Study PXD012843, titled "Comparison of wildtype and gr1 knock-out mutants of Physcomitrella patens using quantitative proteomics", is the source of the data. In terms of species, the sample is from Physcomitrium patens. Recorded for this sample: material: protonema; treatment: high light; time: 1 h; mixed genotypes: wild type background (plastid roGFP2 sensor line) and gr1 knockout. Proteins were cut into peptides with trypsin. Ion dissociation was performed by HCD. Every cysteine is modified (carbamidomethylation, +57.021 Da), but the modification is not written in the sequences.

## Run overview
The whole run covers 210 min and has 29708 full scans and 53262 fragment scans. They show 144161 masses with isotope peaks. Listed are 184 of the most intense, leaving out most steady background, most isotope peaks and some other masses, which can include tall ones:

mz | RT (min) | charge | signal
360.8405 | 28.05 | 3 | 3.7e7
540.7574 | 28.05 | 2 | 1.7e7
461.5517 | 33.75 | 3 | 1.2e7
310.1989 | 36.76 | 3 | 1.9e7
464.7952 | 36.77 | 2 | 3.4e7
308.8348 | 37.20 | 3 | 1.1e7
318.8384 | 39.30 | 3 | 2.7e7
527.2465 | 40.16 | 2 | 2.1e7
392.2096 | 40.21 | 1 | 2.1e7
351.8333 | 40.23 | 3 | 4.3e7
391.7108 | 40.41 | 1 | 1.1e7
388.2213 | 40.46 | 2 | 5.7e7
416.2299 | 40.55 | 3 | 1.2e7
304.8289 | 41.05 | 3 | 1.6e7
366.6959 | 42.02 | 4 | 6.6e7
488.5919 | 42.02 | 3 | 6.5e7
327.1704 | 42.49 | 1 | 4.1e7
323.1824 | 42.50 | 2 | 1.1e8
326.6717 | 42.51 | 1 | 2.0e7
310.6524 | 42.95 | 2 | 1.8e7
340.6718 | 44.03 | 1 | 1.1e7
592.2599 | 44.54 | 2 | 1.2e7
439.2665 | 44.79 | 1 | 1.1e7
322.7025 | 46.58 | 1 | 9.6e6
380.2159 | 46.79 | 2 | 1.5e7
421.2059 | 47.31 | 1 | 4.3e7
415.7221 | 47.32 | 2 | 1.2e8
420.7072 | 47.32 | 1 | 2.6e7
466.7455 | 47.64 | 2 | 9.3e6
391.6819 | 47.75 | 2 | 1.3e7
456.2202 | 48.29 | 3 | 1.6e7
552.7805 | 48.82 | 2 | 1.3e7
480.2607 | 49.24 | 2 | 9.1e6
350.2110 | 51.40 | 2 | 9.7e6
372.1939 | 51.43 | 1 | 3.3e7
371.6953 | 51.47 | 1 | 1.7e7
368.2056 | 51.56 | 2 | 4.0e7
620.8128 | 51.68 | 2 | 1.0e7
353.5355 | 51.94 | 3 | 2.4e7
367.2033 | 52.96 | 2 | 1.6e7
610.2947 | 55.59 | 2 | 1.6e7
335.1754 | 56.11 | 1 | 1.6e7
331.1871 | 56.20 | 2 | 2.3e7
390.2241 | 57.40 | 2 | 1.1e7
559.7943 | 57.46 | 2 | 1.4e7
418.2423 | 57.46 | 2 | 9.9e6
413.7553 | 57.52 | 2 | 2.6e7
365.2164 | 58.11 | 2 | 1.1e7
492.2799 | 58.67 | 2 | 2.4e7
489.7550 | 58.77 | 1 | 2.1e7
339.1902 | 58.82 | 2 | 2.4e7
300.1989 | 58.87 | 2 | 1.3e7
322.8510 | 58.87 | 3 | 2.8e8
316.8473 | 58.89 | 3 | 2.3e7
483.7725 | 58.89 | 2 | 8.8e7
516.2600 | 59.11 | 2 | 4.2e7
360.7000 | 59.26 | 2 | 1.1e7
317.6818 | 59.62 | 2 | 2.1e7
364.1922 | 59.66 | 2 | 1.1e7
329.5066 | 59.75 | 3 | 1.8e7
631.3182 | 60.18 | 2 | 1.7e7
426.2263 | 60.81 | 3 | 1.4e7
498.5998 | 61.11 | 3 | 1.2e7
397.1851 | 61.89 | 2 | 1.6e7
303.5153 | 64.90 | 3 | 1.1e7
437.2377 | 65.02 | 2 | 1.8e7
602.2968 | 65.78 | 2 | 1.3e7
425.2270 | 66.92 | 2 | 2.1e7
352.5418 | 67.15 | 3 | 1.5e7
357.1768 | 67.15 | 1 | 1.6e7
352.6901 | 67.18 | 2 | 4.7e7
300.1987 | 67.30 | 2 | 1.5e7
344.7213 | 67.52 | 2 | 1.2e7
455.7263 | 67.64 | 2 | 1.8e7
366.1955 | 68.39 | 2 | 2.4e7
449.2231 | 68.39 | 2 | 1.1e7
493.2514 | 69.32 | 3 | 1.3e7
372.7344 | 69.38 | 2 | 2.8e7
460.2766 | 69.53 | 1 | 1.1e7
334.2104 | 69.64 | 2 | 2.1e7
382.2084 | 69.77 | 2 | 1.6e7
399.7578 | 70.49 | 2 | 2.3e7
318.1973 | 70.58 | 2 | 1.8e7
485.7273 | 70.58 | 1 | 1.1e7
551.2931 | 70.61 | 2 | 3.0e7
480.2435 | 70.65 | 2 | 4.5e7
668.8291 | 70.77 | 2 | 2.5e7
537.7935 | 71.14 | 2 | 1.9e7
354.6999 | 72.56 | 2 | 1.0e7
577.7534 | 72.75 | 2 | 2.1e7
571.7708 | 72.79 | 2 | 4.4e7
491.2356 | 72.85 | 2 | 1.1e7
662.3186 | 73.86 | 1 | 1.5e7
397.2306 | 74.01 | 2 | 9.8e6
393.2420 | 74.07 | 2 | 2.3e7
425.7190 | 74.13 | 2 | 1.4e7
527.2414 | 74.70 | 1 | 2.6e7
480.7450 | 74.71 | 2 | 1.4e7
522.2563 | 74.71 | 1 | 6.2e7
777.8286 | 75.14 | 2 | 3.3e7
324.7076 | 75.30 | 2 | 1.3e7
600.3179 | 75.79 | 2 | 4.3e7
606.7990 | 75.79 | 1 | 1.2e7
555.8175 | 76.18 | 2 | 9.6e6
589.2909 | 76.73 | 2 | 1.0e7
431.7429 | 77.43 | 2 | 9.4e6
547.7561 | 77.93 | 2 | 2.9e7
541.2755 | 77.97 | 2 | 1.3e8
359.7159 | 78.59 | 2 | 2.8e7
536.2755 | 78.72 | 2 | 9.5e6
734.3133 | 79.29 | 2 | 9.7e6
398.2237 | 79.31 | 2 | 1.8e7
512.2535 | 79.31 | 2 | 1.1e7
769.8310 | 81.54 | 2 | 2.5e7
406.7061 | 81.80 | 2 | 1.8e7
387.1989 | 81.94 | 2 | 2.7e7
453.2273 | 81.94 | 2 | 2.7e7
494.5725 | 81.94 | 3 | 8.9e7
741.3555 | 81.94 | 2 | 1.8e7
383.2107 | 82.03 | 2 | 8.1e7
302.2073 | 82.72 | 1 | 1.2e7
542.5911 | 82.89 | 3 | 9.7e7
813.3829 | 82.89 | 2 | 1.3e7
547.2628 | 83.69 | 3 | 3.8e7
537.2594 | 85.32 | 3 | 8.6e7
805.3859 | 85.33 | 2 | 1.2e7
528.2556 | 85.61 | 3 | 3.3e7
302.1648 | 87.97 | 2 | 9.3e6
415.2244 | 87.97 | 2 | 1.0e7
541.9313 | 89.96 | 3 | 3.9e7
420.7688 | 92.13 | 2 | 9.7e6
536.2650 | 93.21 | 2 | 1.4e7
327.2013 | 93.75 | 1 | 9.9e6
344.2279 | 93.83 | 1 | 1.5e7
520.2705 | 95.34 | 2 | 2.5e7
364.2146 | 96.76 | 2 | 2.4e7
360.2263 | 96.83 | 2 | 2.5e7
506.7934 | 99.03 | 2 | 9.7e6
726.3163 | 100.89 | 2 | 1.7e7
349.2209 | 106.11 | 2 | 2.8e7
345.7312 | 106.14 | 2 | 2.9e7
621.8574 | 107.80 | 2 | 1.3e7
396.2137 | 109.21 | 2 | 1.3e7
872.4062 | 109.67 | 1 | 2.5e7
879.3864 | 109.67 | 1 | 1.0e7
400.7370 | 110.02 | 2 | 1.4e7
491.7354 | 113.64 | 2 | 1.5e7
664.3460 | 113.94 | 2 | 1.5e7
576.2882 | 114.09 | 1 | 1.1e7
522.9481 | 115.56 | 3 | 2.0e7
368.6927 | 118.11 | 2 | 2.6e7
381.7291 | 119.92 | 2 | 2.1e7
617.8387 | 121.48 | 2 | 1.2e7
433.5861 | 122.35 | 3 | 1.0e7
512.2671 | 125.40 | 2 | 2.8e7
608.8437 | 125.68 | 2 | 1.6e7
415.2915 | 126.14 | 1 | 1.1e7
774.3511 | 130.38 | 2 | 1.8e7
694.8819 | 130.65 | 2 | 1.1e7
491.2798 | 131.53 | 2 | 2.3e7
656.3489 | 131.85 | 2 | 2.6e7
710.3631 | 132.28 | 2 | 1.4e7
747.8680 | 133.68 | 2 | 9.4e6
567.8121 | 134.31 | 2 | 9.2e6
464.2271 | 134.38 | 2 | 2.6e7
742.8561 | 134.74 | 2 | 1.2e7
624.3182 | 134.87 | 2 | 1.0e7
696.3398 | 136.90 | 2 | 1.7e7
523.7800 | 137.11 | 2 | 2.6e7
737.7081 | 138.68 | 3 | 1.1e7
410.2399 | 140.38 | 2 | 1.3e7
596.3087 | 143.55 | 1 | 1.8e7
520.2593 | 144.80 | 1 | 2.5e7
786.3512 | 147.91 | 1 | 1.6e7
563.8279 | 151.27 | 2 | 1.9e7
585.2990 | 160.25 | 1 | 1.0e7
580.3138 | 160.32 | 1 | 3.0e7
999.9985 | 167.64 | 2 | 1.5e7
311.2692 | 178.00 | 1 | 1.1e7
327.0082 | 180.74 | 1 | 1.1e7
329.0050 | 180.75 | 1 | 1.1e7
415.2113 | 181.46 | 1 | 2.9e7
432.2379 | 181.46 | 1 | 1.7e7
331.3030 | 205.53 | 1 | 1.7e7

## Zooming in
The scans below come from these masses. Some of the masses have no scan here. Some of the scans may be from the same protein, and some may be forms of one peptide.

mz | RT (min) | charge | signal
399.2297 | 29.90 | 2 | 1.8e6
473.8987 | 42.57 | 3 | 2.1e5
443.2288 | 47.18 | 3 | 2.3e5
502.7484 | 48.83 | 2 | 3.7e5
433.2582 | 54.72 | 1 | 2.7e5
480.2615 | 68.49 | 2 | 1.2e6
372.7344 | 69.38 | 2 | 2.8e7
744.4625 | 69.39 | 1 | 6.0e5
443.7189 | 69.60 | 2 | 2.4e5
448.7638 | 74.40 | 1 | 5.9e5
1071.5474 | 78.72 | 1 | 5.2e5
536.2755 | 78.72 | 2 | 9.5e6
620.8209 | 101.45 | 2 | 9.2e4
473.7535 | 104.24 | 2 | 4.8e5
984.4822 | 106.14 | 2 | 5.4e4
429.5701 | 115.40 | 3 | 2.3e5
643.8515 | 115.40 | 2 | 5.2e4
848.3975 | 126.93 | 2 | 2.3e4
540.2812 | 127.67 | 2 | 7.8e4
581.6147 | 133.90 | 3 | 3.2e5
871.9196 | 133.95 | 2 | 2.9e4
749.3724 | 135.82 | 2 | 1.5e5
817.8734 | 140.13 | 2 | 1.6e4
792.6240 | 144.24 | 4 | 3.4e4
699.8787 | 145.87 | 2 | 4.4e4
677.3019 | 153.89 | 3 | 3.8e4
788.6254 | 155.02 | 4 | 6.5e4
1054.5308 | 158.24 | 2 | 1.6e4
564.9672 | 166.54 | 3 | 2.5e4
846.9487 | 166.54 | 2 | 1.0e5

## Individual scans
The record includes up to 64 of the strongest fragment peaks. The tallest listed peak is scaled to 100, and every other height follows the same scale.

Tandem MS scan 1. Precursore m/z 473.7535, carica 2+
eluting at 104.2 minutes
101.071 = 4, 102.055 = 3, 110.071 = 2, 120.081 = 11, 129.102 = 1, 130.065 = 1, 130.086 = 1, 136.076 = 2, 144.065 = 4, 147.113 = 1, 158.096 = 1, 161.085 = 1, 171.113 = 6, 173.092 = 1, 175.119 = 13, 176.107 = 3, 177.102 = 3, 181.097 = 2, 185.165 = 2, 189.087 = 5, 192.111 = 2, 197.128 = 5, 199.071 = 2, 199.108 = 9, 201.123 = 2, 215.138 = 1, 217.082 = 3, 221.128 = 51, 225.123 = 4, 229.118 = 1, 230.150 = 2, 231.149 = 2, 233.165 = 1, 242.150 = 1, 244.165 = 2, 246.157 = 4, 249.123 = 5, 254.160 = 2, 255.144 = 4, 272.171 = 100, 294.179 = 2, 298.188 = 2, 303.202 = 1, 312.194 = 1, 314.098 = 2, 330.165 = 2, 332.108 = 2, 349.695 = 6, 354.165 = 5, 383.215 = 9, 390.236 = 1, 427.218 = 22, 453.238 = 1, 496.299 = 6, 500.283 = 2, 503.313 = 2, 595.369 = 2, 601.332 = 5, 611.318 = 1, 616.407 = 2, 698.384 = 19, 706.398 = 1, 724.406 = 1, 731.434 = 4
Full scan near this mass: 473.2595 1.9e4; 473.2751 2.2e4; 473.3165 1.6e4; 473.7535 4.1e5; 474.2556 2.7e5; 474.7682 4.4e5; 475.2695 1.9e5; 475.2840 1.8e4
Likeliest peptide: TFPTIDPR (confident)
Explained peaks:
* 175.119 = y1
* 272.171 = y2
* 500.283 = y4
* 601.332 = y5
* 698.384 = y6
* 349.695 = y6++
* 249.123 = b2
* 254.160 = y2-H2O
* 255.144 = y2-NH3
* 221.128 = a2
* 171.113 = int. PT-CO
* 181.097 = int. PT-H2O
* 197.128 = int. TI-H2O
* 199.108 = int. PT
* 201.123 = int. ID-CO
* 215.138 = int. TI
* 229.118 = int. ID
* 294.179 = int. PTI-H2O
* 312.194 = int. PTI
* 330.165 = int. TID
* 427.218 = int. PTID
* 120.081 = imm. F

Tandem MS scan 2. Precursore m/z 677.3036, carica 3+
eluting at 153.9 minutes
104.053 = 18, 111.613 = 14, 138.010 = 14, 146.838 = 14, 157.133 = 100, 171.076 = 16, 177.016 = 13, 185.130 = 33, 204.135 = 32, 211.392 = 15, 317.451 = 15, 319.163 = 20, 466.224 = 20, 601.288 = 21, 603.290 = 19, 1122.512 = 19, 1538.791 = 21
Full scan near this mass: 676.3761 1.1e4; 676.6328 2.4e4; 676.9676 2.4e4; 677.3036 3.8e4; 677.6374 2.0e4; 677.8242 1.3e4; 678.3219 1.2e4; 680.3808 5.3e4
Likeliest peptide: AITSEDGMTADWFHFDGK selected as M+2 (fairly confident)
Explained peaks:
* 204.135 = y2
* 319.163 = y3
* 603.290 = y5
* 1122.512 = y9
* 185.130 = b2
* 157.133 = a2
* 104.053 = imm. M

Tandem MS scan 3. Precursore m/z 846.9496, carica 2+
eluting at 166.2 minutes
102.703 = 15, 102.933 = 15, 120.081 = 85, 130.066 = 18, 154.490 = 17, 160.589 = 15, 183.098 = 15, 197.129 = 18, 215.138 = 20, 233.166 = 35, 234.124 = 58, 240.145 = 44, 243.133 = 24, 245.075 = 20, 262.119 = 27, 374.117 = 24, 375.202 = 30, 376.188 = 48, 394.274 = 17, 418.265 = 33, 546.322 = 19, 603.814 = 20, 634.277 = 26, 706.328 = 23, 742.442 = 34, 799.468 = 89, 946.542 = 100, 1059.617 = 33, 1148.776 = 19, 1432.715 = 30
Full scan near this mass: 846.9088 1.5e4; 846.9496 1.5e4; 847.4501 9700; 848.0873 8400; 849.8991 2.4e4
Likeliest peptide: IFDEEIFGPVQSIAK (confident)
Explained peaks:
* 418.265 = y4
* 546.322 = y5
* 742.442 = y7
* 799.468 = y8
* 946.542 = y9
* 1059.617 = y10
* 1432.715 = y13
* 376.188 = b3
* 634.277 = b5
* 233.166 = a2
* 197.129 = int. PV
* 215.138 = int. EI-CO
* 243.133 = int. EI
* 245.075 = int. DE
* 374.117 = int. DEE
* 120.081 = imm. F

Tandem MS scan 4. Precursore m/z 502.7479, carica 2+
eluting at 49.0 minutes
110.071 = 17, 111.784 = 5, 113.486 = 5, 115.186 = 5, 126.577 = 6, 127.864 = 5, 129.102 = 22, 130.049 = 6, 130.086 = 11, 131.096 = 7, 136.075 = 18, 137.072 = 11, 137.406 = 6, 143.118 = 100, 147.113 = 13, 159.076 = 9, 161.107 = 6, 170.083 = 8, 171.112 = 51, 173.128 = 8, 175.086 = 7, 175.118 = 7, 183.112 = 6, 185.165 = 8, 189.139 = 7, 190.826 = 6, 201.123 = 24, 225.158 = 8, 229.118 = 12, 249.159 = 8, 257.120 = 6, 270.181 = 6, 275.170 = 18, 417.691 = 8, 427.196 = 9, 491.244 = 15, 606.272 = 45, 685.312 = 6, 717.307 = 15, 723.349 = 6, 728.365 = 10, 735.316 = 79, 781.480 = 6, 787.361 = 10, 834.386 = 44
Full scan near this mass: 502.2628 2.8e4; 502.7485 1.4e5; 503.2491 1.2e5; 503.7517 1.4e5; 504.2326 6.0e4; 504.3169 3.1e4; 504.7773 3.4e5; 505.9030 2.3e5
Likeliest peptide: GLVEDSEGAK (confident)
Explained peaks:
* 147.113 = y1
* 275.170 = y3
* 491.244 = y5
* 606.272 = y6
* 735.316 = y7
* 834.386 = y8
* 417.691 = y8++
* 171.112 = b2
* 270.181 = b3
* 129.102 = y1-H2O
* 130.086 = y1-NH3
* 201.123 = y2-NH3
* 717.307 = y7-H2O
* 143.118 = a2
* 229.118 = int. VE

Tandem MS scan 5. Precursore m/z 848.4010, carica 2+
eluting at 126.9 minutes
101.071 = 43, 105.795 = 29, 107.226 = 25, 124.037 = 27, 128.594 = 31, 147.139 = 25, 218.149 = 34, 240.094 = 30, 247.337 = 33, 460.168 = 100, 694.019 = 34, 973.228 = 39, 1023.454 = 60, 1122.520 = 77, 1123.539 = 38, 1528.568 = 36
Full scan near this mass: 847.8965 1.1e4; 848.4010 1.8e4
Likeliest peptide: SDQEIVDATM(+15.99)EELAK selected as M+1 (leaning)
Explained peaks:
* 218.149 = y2
* 1023.454 = y9
* 1122.520 = y10
* 460.168 = b4
* 101.071 = imm. Q

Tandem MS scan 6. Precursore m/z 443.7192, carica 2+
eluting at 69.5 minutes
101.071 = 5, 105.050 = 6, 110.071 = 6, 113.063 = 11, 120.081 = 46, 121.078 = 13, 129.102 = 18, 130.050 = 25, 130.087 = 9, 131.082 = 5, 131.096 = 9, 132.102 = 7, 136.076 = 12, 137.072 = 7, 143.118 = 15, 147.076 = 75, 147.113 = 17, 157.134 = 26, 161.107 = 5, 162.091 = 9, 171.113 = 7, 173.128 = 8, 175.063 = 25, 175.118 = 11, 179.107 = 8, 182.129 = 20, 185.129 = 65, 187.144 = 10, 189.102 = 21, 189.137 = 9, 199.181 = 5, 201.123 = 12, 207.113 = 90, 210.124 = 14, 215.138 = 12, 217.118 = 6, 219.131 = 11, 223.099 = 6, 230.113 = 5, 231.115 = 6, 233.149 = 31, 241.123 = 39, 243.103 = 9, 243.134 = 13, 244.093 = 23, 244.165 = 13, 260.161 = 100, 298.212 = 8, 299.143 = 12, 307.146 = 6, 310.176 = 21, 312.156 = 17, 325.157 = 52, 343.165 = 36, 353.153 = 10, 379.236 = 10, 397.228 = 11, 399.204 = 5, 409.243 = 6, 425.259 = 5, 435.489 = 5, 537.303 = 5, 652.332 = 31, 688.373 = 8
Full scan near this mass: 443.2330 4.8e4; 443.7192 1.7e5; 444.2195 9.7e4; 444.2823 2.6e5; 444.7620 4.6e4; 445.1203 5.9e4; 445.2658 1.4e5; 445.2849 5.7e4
Likeliest peptide: SFDQVYK (fairly confident)
Explained peaks:
* 147.113 = y1
* 310.176 = y2
* 409.243 = y3
* 537.303 = y4
* 652.332 = y5
* 129.102 = y1-H2O
* 130.087 = y1-NH3
* 207.113 = a2
* 101.071 = imm. Q
* 120.081 = imm. F
* 136.076 = imm. Y

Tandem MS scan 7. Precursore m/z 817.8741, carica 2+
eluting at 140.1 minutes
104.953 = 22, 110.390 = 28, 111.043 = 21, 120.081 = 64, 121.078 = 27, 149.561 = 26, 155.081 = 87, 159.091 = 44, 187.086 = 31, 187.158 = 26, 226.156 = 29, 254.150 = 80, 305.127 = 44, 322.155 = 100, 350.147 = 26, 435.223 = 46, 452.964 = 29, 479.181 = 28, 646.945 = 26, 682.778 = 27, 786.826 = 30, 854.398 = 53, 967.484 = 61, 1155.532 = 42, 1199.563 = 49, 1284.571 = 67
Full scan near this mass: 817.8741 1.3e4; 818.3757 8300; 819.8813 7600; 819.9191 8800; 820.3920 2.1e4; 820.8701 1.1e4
Likeliest peptide: WYEGMLSSGYEGVR selected as M+1 (fairly confident)
Explained peaks:
* 854.398 = y8
* 967.484 = y9
* 1155.532 = y11
* 1284.571 = y12
* 350.147 = b2
* 479.181 = b3
* 322.155 = a2
* 159.091 = imm. W

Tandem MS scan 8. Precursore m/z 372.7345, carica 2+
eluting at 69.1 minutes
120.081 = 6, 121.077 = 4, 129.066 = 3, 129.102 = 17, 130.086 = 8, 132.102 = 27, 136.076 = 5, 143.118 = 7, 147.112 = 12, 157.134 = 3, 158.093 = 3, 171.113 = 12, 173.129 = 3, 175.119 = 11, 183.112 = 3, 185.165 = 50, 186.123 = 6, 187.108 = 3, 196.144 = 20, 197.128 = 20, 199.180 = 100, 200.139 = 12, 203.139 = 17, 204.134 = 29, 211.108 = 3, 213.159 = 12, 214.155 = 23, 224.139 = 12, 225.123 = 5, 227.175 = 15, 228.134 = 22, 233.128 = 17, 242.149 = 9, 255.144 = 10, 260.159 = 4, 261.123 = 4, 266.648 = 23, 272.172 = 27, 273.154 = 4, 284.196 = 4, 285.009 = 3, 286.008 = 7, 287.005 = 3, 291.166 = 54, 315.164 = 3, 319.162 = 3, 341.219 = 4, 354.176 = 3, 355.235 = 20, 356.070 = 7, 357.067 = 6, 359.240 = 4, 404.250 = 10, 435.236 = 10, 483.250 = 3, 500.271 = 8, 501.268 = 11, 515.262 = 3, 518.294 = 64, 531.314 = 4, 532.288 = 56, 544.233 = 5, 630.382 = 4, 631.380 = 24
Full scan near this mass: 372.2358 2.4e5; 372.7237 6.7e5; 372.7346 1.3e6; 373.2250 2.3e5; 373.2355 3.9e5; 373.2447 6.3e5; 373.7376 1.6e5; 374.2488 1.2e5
Likeliest peptide: LINLSGK (confident)
Explained peaks:
* 147.112 = y1
* 204.134 = y2
* 291.166 = y3
* 404.250 = y4
* 518.294 = y5
* 631.380 = y6
* 227.175 = b2
* 341.219 = b3
* 129.102 = y1-H2O
* 130.086 = y1-NH3
* 186.123 = y2-H2O
* 187.108 = y2-NH3
* 273.154 = y3-H2O
* 501.268 = y5-NH3
* 199.180 = a2
* 315.164 = int. NLS

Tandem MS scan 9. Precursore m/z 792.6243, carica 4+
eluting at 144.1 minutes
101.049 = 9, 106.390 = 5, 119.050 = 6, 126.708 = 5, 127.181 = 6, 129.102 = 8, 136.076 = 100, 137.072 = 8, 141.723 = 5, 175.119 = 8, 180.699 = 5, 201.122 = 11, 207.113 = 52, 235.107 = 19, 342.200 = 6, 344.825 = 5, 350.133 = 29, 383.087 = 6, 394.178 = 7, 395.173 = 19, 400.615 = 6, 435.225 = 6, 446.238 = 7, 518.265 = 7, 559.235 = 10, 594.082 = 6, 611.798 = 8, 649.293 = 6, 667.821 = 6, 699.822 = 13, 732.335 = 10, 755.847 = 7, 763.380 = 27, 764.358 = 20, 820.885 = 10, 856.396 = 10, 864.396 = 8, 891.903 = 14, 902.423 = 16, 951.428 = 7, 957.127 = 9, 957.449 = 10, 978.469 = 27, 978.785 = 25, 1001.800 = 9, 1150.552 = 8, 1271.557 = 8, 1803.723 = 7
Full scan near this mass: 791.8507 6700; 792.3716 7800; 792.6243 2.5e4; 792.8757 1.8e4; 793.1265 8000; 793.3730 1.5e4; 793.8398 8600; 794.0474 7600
Likeliest peptide: YADLLDQHADELAALETM(+15.99)DSGKPYEQAR selected as M+1 (confident)
Explained peaks:
* 175.119 = y1
* 763.380 = y6
* 446.238 = y7++
* 518.265 = y9++
* 1150.552 = y10
* 649.293 = y11++
* 699.822 = y12++
* 820.885 = y14++
* 856.396 = y15++
* 891.903 = y16++
* 864.396 = y23+++
* 1001.800 = y27+++
* 235.107 = b2
* 350.133 = b3
* 1271.557 = b11
* 667.821 = y12-CH4SO++
* 207.113 = a2
* 342.200 = int. DLL
* 136.076 = imm. Y

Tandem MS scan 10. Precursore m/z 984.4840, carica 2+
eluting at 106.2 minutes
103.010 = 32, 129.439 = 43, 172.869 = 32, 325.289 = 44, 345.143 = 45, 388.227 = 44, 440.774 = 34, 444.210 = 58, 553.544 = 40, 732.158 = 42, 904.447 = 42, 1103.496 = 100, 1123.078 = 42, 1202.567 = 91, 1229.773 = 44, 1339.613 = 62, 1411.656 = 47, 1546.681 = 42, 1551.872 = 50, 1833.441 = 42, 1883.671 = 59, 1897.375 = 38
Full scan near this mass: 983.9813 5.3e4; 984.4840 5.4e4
Likeliest peptide: SEQVIAHVAEGDVEDVNR selected as M+1 (fairly confident)
Explained peaks:
* 388.227 = y3
* 1103.496 = y10
* 1202.567 = y11
* 1339.613 = y12
* 345.143 = b3
* 444.210 = b4

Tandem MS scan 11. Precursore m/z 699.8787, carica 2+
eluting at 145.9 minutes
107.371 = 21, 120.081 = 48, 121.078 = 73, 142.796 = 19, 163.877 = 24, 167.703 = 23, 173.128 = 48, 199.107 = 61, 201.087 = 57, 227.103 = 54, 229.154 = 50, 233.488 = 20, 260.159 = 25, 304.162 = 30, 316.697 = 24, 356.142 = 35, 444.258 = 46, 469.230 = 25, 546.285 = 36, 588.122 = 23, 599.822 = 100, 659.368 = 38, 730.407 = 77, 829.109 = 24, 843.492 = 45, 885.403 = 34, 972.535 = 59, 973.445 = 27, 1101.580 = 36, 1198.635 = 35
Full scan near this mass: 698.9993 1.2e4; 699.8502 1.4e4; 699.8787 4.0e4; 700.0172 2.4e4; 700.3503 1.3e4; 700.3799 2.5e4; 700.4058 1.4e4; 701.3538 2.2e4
Likeliest peptide: LSPEELAILEER (confident)
Explained peaks:
* 304.162 = y2
* 546.285 = y4
* 659.368 = y5
* 730.407 = y6
* 843.492 = y7
* 972.535 = y8
* 1101.580 = y9
* 1198.635 = y10
* 599.822 = y10++
* 173.128 = a2
* 199.107 = int. PE-CO
* 227.103 = int. PE
* 356.142 = int. PEE
* 469.230 = int. PEEL

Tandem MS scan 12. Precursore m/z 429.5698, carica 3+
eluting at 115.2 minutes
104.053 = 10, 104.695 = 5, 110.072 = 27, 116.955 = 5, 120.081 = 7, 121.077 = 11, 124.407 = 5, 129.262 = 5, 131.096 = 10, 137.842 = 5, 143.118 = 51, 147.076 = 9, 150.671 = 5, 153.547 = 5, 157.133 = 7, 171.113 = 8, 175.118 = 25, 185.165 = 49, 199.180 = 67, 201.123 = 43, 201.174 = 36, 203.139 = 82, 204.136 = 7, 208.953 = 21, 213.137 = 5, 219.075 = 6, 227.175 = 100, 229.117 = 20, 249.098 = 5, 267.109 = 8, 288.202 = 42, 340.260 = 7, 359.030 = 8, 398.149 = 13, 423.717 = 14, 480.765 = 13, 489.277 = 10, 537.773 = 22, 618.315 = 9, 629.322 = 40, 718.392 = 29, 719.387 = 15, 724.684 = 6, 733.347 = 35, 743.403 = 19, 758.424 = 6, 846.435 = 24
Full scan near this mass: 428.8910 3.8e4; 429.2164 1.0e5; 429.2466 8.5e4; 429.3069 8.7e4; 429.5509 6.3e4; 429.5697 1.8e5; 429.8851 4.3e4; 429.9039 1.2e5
Likeliest peptide: LVDLLDEAKDR (confident)
Explained peaks:
* 175.118 = y1
* 489.277 = y4
* 618.315 = y5
* 733.347 = y6
* 846.435 = y7
* 423.717 = y7++
* 537.773 = y9++
* 185.165 = a2

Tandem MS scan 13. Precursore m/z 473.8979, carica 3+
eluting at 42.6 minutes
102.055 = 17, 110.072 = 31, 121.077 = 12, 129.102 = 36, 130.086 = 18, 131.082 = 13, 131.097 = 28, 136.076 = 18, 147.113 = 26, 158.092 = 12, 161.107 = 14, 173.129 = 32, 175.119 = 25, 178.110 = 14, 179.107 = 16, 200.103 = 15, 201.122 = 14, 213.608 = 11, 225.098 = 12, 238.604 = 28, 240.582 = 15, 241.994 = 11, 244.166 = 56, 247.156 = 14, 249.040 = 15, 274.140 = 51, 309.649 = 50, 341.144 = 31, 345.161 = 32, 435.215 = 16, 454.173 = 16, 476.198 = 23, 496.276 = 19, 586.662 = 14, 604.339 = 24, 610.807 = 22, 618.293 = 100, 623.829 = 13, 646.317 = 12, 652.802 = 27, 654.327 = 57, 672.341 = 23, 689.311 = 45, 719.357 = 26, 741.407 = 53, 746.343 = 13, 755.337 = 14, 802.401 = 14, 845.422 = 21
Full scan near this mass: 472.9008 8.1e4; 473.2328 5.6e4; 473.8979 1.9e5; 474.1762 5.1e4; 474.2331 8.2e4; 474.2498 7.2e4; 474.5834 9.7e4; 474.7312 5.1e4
Likeliest peptide: SHHNVGGLPENMK (confident)
Explained peaks:
* 147.113 = y1
* 618.293 = y5
* 309.649 = y5++
* 845.422 = y8
* 225.098 = b2
* 476.198 = b4
* 238.604 = b4++
* 689.311 = b7
* 345.161 = b7++
* 802.401 = b8
* 129.102 = y1-H2O
* 130.086 = y1-NH3
* 341.144 = int. PEN
* 102.055 = imm. E
* 110.072 = imm. H

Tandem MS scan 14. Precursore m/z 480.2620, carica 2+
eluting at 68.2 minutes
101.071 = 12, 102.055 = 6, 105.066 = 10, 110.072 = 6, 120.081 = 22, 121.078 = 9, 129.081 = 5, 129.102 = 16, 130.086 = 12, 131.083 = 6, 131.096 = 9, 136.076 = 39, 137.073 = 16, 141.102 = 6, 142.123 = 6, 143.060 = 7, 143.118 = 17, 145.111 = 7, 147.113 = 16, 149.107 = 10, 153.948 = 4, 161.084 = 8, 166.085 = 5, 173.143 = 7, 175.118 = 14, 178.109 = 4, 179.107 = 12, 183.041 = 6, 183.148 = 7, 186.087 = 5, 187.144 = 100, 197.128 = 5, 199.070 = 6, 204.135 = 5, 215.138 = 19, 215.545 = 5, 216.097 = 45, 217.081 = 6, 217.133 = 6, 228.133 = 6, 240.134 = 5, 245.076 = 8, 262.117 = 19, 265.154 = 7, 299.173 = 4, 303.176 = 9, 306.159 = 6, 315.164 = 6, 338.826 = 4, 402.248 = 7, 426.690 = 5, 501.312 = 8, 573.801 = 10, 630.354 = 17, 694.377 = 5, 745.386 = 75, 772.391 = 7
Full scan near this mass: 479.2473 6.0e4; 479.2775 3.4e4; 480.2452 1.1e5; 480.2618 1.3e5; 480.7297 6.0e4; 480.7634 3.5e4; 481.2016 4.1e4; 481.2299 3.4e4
Likeliest peptide: TLDEVVQR (confident)
Explained peaks:
* 175.118 = y1
* 303.176 = y2
* 402.248 = y3
* 501.312 = y4
* 630.354 = y5
* 745.386 = y6
* 215.138 = b2
* 197.128 = b2-H2O
* 187.144 = a2
* 101.071 = imm. Q
* 102.055 = imm. E

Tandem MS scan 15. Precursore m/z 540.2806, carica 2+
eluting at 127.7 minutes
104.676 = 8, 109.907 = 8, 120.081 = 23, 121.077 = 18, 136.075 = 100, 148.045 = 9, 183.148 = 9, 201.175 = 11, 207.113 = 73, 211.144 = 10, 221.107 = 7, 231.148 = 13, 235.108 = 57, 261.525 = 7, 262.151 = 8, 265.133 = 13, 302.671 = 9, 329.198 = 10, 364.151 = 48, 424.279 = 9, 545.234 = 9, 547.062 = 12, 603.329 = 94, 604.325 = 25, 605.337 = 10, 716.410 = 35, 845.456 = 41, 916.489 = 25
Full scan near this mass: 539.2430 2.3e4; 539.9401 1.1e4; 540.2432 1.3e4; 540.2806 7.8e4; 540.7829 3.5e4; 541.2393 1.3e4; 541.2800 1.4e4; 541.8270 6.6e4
Likeliest peptide: YAELPLMSR (confident)
Explained peaks:
* 262.151 = y2
* 603.329 = y5
* 716.410 = y6
* 845.456 = y7
* 916.489 = y8
* 235.108 = b2
* 364.151 = b3
* 207.113 = a2
* 183.148 = int. LP-CO
* 211.144 = int. LP
* 136.075 = imm. Y

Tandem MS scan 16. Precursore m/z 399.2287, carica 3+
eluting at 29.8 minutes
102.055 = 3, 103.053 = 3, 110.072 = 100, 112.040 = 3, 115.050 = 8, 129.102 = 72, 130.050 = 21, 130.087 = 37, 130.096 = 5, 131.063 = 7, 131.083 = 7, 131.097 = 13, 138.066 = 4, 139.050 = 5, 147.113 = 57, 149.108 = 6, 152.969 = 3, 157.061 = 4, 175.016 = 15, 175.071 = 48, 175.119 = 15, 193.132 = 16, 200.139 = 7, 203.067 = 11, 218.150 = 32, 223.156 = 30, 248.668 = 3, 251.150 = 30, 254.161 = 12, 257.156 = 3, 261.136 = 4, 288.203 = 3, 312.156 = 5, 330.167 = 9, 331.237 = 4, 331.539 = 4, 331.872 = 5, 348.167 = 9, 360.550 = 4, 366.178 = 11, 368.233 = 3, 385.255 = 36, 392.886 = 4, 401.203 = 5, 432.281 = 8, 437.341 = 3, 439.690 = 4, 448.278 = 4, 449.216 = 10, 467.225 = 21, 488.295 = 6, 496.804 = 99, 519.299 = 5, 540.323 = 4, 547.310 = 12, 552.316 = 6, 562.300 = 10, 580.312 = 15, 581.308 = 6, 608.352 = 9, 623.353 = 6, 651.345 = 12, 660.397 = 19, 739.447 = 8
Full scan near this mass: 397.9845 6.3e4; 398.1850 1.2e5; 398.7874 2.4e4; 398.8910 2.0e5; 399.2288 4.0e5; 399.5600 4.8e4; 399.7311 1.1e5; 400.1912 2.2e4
Likeliest peptide: DSPRPEKPLR selected as M+1 (confident)
Explained peaks:
* 175.119 = y1
* 288.203 = y2
* 385.255 = y3
* 193.132 = y3++
* 739.447 = y6
* 448.278 = y7++
* 496.804 = y8++
* 331.539 = y8+++
* 540.323 = y9++
* 360.550 = y9+++
* 203.067 = b2
* 368.233 = y3-NH3
* 248.668 = y4-NH3++
* 488.295 = y8-NH3++
* 175.071 = a2
* 392.886 = parent-H2O+++
* 608.352 = int. PRPEK
* 102.055 = imm. E
* 331.872 = y8+++ isotope

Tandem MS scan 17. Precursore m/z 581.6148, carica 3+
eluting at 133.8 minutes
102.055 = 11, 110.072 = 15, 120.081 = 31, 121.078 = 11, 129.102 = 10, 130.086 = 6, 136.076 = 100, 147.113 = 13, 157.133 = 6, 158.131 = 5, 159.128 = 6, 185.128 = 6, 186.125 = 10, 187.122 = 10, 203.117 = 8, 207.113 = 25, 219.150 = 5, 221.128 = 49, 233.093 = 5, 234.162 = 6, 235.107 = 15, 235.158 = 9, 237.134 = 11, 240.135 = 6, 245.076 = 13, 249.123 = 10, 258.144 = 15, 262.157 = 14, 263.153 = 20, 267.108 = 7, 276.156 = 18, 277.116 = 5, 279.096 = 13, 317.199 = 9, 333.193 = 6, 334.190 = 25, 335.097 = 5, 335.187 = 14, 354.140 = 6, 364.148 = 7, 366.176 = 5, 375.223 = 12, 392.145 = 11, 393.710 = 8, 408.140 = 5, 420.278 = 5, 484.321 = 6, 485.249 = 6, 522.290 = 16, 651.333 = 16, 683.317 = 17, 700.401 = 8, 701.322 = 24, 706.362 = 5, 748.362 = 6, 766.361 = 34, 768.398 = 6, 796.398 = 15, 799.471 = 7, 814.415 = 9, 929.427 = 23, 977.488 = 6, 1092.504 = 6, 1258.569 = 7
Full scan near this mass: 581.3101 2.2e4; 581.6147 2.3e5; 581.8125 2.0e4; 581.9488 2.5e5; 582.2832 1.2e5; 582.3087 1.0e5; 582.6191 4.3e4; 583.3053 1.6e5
Likeliest peptide: TFVHESIYDEFVEK (confident)
Explained peaks:
* 147.113 = y1
* 276.156 = y2
* 375.223 = y3
* 522.290 = y4
* 651.333 = y5
* 766.361 = y6
* 929.427 = y7
* 1258.569 = y10
* 249.123 = b2
* 485.249 = b4
* 701.322 = b6
* 814.415 = b7
* 977.488 = b8
* 1092.504 = b9
* 129.102 = y1-H2O
* 130.086 = y1-NH3
* 258.144 = y2-H2O
* 748.362 = y6-H2O
* 683.317 = b6-H2O
* 796.398 = b7-H2O
* 221.128 = a2
* 237.134 = int. VH
* 245.076 = int. DE
* 267.108 = int. HE
* 277.116 = int. EF
* 279.096 = int. YD
* 354.140 = int. HES
* 366.176 = int. VHE
* 392.145 = int. DEF
* 408.140 = int. YDE
* 102.055 = imm. E
* 110.072 = imm. H
* 120.081 = imm. F
* 136.076 = imm. Y

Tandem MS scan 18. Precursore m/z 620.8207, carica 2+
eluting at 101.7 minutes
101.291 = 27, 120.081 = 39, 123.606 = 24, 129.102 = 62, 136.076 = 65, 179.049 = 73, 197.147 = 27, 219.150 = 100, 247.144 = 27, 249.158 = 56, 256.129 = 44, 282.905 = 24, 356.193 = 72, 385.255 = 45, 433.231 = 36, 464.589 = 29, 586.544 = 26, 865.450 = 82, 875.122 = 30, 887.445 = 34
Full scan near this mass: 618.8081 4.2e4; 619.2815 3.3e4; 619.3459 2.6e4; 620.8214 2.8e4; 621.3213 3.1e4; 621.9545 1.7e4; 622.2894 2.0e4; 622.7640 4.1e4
Likeliest peptide: FVEPGPGGDPIR (fairly confident)
Explained peaks:
* 385.255 = y3
* 356.193 = y7++
* 865.450 = y9
* 433.231 = y9++
* 247.144 = b2
* 219.150 = a2
* 120.081 = imm. F

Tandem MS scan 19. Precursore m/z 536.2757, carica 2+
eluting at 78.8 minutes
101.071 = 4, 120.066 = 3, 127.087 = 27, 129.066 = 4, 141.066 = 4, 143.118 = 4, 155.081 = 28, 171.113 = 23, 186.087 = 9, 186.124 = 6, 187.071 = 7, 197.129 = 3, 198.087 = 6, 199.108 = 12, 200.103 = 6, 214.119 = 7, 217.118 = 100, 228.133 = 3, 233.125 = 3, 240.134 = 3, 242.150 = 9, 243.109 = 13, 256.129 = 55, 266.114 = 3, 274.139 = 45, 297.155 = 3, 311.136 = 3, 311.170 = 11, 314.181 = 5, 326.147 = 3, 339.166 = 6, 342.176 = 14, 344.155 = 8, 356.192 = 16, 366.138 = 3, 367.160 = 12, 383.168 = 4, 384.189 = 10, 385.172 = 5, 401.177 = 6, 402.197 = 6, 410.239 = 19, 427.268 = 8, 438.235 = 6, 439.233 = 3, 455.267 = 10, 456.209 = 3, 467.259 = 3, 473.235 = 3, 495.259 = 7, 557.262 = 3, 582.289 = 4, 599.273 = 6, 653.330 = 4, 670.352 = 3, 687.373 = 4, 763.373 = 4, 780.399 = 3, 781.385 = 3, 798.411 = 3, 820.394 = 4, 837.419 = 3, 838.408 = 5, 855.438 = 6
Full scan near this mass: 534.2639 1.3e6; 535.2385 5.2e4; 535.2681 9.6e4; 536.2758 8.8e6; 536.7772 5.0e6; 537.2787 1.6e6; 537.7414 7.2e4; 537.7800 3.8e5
Likeliest peptide: LGANVGSAQGPT (confident)
Explained peaks:
* 120.066 = y1
* 217.118 = y2
* 274.139 = y3
* 402.197 = y4
* 473.235 = y5
* 171.113 = b2
* 242.150 = b3
* 356.192 = b4
* 670.352 = b8
* 798.411 = b9
* 855.438 = b10
* 199.108 = y2-H2O
* 256.129 = y3-H2O
* 384.189 = y4-H2O
* 385.172 = y4-NH3
* 456.209 = y5-NH3
* 599.273 = y7-H2O
* 339.166 = b4-NH3
* 438.235 = b5-NH3
* 495.259 = b6-NH3
* 582.289 = b7-NH3
* 653.330 = b8-NH3
* 780.399 = b9-H2O
* 781.385 = b9-NH3
* 837.419 = b10-H2O
* 838.408 = b10-NH3
* 143.118 = a2
* 127.087 = int. GP-CO
* 129.066 = int. GA
* 155.081 = int. GP
* 186.087 = int. AN
* 186.124 = int. NV-CO
* 200.103 = int. AQ
* 214.119 = int. NV
* 243.109 = int. GAN
* 342.176 = int. GANV
* 344.155 = int. GSAQ
* 101.071 = imm. Q

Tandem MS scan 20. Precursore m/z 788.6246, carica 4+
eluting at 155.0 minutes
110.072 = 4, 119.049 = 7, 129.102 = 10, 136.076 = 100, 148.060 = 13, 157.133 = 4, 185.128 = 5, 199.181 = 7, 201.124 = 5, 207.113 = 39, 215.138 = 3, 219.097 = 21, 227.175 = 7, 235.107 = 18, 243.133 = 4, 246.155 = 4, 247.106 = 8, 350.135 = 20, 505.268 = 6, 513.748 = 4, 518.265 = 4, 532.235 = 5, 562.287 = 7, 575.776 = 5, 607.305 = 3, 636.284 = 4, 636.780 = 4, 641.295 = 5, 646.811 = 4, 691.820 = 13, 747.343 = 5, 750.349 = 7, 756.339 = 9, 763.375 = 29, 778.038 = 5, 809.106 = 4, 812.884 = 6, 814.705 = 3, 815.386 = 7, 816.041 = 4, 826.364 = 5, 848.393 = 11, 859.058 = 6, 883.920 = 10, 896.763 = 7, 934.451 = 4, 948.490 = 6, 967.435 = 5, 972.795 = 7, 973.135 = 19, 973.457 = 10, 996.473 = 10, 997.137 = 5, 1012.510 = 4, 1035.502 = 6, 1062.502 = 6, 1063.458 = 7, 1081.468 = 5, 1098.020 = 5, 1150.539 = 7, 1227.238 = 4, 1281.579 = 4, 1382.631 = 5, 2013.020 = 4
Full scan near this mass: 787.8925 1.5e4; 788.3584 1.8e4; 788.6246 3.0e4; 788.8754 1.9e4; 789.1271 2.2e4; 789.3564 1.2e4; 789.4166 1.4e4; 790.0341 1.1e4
Likeliest peptide: YADLLDQHADELAALETMDSGKPYEQAR selected as M+1 (confident)
Explained peaks:
* 246.155 = y2
* 763.375 = y6
* 948.490 = y8
* 1035.502 = y9
* 518.265 = y9++
* 1150.539 = y10
* 575.776 = y10++
* 1281.579 = y11
* 641.295 = y11++
* 1382.631 = y12
* 691.820 = y12++
* 756.339 = y13++
* 812.884 = y14++
* 848.393 = y15++
* 883.920 = y16++
* 1062.502 = y19++
* 1098.020 = y20++
* 778.038 = y21+++
* 859.058 = y23+++
* 896.763 = y24+++
* 934.451 = y25+++
* 972.795 = y26+++
* 996.473 = y27+++
* 235.107 = b2
* 350.135 = b3
* 636.284 = b11++
* 747.343 = y13-H2O++
* 207.113 = a2
* 157.133 = int. LA-CO
* 185.128 = int. LA
* 199.181 = int. LL-CO
* 215.138 = int. EL-CO
* 227.175 = int. LL
* 243.133 = int. EL
* 110.072 = imm. H
* 136.076 = imm. Y
* 636.780 = b11++ isotope
* 973.135 = y26+++ isotope

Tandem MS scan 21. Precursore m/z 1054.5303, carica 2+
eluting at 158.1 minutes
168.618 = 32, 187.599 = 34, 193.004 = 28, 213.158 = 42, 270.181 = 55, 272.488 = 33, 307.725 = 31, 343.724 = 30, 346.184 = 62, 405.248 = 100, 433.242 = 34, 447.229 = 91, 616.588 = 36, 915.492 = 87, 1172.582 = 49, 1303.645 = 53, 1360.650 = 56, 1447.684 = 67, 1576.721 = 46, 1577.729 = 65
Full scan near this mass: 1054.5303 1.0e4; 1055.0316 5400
Likeliest peptide: VLGYVESGMEQGANLITGGGR (confident)
Explained peaks:
* 346.184 = y4
* 447.229 = y5
* 915.492 = y10
* 1172.582 = y12
* 1303.645 = y13
* 1360.650 = y14
* 1447.684 = y15
* 1576.721 = y16
* 213.158 = b2
* 270.181 = b3
* 433.242 = b4
* 405.248 = a4
* 1577.729 = y16 isotope

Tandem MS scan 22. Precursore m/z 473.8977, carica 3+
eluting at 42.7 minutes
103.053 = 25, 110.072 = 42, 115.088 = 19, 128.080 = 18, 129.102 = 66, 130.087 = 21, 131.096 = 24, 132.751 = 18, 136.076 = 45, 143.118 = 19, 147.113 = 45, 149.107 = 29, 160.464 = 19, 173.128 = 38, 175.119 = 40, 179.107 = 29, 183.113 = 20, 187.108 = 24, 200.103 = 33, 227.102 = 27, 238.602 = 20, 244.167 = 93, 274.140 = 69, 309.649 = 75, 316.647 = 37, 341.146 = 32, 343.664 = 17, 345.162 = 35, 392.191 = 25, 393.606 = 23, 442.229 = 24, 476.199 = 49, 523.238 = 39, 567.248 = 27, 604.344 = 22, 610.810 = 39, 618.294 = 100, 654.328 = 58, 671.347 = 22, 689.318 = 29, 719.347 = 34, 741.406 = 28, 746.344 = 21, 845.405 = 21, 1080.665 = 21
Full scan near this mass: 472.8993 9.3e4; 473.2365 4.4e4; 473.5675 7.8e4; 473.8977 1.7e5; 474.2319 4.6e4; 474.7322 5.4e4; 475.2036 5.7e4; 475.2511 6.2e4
Same precursor as scan 13 and at about the same time. The peaks in common include scan 13's b4, b4++, b7, b7++, y1, y5, y5++ and y8.
Likeliest peptide: SHHNVGGLPENMK (confident)
Explained peaks:
* 147.113 = y1
* 392.191 = y3
* 618.294 = y5
* 309.649 = y5++
* 845.405 = y8
* 476.199 = b4
* 238.602 = b4++
* 316.647 = b6++
* 689.318 = b7
* 345.162 = b7++
* 129.102 = y1-H2O
* 130.087 = y1-NH3
* 341.146 = int. PEN
* 110.072 = imm. H

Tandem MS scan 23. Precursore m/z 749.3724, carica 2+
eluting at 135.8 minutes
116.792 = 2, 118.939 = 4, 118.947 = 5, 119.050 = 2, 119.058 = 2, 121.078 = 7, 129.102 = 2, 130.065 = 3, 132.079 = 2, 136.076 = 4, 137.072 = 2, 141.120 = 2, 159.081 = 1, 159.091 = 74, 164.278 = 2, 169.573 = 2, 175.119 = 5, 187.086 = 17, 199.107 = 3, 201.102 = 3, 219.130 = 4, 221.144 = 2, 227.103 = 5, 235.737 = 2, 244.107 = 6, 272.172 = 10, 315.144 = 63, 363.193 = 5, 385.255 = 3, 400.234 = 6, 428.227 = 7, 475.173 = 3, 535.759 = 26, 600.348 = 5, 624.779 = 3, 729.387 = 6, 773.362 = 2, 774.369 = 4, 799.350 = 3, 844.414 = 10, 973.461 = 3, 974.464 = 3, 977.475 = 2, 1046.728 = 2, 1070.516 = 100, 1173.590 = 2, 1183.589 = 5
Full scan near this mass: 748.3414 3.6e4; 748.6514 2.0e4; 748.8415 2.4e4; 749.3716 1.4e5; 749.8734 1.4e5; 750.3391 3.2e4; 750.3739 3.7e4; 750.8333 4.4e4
Likeliest peptide: AGWLPEDESQLPR (confident)
Explained peaks:
* 175.119 = y1
* 272.172 = y2
* 385.255 = y3
* 600.348 = y5
* 729.387 = y6
* 844.414 = y7
* 973.461 = y8
* 1070.516 = y9
* 535.759 = y9++
* 1183.589 = y10
* 315.144 = b3
* 428.227 = b4
* 400.234 = a4
* 199.107 = int. PE-CO
* 227.103 = int. PE
* 244.107 = int. GW
* 159.091 = imm. W
* 974.464 = y8 isotope

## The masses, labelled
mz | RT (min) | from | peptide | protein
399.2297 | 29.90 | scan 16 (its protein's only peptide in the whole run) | DSPRPEKPLR selected as M+1 | Phytoene dehydrogenase (A0A2K1IRR3) (rests on one peptide)
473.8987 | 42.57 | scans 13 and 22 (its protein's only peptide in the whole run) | SHHNVGGLPENMK | GMP synthase [glutamine-hydrolyzing] (A9RGM9) (rests on one peptide)
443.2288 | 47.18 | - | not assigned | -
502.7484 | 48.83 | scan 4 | GLVEDSEGAK | arginine--tRNA ligase (A0A2K1JSZ7)
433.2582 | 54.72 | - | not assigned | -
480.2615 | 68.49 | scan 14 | TLDEVVQR | Aldehyde dehydrogenase domain-containing protein (A0A2K1KQU3)
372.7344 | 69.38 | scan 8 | LINLSGK | psbC
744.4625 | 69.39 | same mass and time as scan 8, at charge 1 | LINLSGK | psbC
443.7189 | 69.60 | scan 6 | SFDQVYK | arginine--tRNA ligase (A0A2K1JSZ7)
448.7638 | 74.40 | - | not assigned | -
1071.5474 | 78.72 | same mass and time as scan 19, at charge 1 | LGANVGSAQGPT | psbC
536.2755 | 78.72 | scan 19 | LGANVGSAQGPT | psbC
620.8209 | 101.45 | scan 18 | FVEPGPGGDPIR | magnesium chelatase (A0A2K1JYZ2)
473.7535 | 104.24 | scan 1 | TFPTIDPR | Aldehyde dehydrogenase domain-containing protein (A0A2K1KQU3)
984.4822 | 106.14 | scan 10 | SEQVIAHVAEGDVEDVNR selected as M+1 | Aldehyde dehydrogenase domain-containing protein (A0A2K1KQU3)
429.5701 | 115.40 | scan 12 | LVDLLDEAKDR | arginine--tRNA ligase (A0A2K1JSZ7)
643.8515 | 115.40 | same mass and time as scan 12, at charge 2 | LVDLLDEAKDR | arginine--tRNA ligase (A0A2K1JSZ7)
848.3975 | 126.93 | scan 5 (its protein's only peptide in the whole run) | SDQEIVDATM(+15.99)EELAK selected as M+1 (uncertain) | Phytoene dehydrogenase (A0A2K1IRR3), if the peptide is right (rests on one peptide)
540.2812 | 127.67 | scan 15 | YAELPLMSR | Aldehyde dehydrogenase domain-containing protein (A0A2K1KQU3)
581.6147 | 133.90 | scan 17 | TFVHESIYDEFVEK | Aldehyde dehydrogenase domain-containing protein (A0A2K1KQU3)
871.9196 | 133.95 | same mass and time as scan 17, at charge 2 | TFVHESIYDEFVEK | Aldehyde dehydrogenase domain-containing protein (A0A2K1KQU3)
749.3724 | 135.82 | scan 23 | AGWLPEDESQLPR | arginine--tRNA ligase (A0A2K1JSZ7)
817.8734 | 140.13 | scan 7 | WYEGMLSSGYEGVR selected as M+1 | magnesium chelatase (A0A2K1JYZ2)
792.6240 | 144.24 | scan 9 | YADLLDQHADELAALETM(+15.99)DSGKPYEQAR selected as M+1 | Aldehyde dehydrogenase domain-containing protein (A0A2K1KQU3)
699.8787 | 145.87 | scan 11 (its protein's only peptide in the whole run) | LSPEELAILEER | Uncharacterized protein (A0A2K1KVW7) (rests on one peptide)
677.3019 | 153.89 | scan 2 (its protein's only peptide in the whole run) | AITSEDGMTADWFHFDGK selected as M+2 | GMP synthase [glutamine-hydrolyzing] (A9RGM9) (rests on one peptide)
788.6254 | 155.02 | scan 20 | YADLLDQHADELAALETMDSGKPYEQAR selected as M+1 | Aldehyde dehydrogenase domain-containing protein (A0A2K1KQU3)
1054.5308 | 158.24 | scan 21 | VLGYVESGMEQGANLITGGGR | Aldehyde dehydrogenase domain-containing protein (A0A2K1KQU3)
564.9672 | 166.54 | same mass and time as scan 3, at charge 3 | IFDEEIFGPVQSIAK | Aldehyde dehydrogenase domain-containing protein (A0A2K1KQU3)
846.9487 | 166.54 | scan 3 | IFDEEIFGPVQSIAK | Aldehyde dehydrogenase domain-containing protein (A0A2K1KQU3)

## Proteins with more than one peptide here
- Scans 1, 3, 9, 10, 14, 15, 17, 20 and 21: 8 peptides of Aldehyde dehydrogenase domain-containing protein (LOC112281305, A0A2K1KQU3). These scans cover residues 71-96, 125-161, 342-355, 387-407, 429-443 and 446-453 of its 535 residues.
- Scans 2, 13 and 22: 2 peptides of GMP synthase [glutamine-hydrolyzing] (LOC112286019, A9RGM9). These scans cover residues 373-385 and 491-508 of its 542 residues.
- Scans 4, 6, 12 and 23: 4 peptides of arginine--tRNA ligase (LOC112288833, A0A2K1JSZ7). These scans cover residues 358-364, 393-402, 466-478 and 505-515 of its 692 residues.
- Scans 7 and 18: 2 peptides of magnesium chelatase (LOC112287734, A0A2K1JYZ2). These scans cover residues 1005-1016 and 1316-1329 of its 1420 residues.
- Scans 8 and 19: 2 peptides of Photosystem II CP43 reaction center protein (psbC, Q6YXN9). These scans cover residues 42-48 and 324-335 of its 473 residues.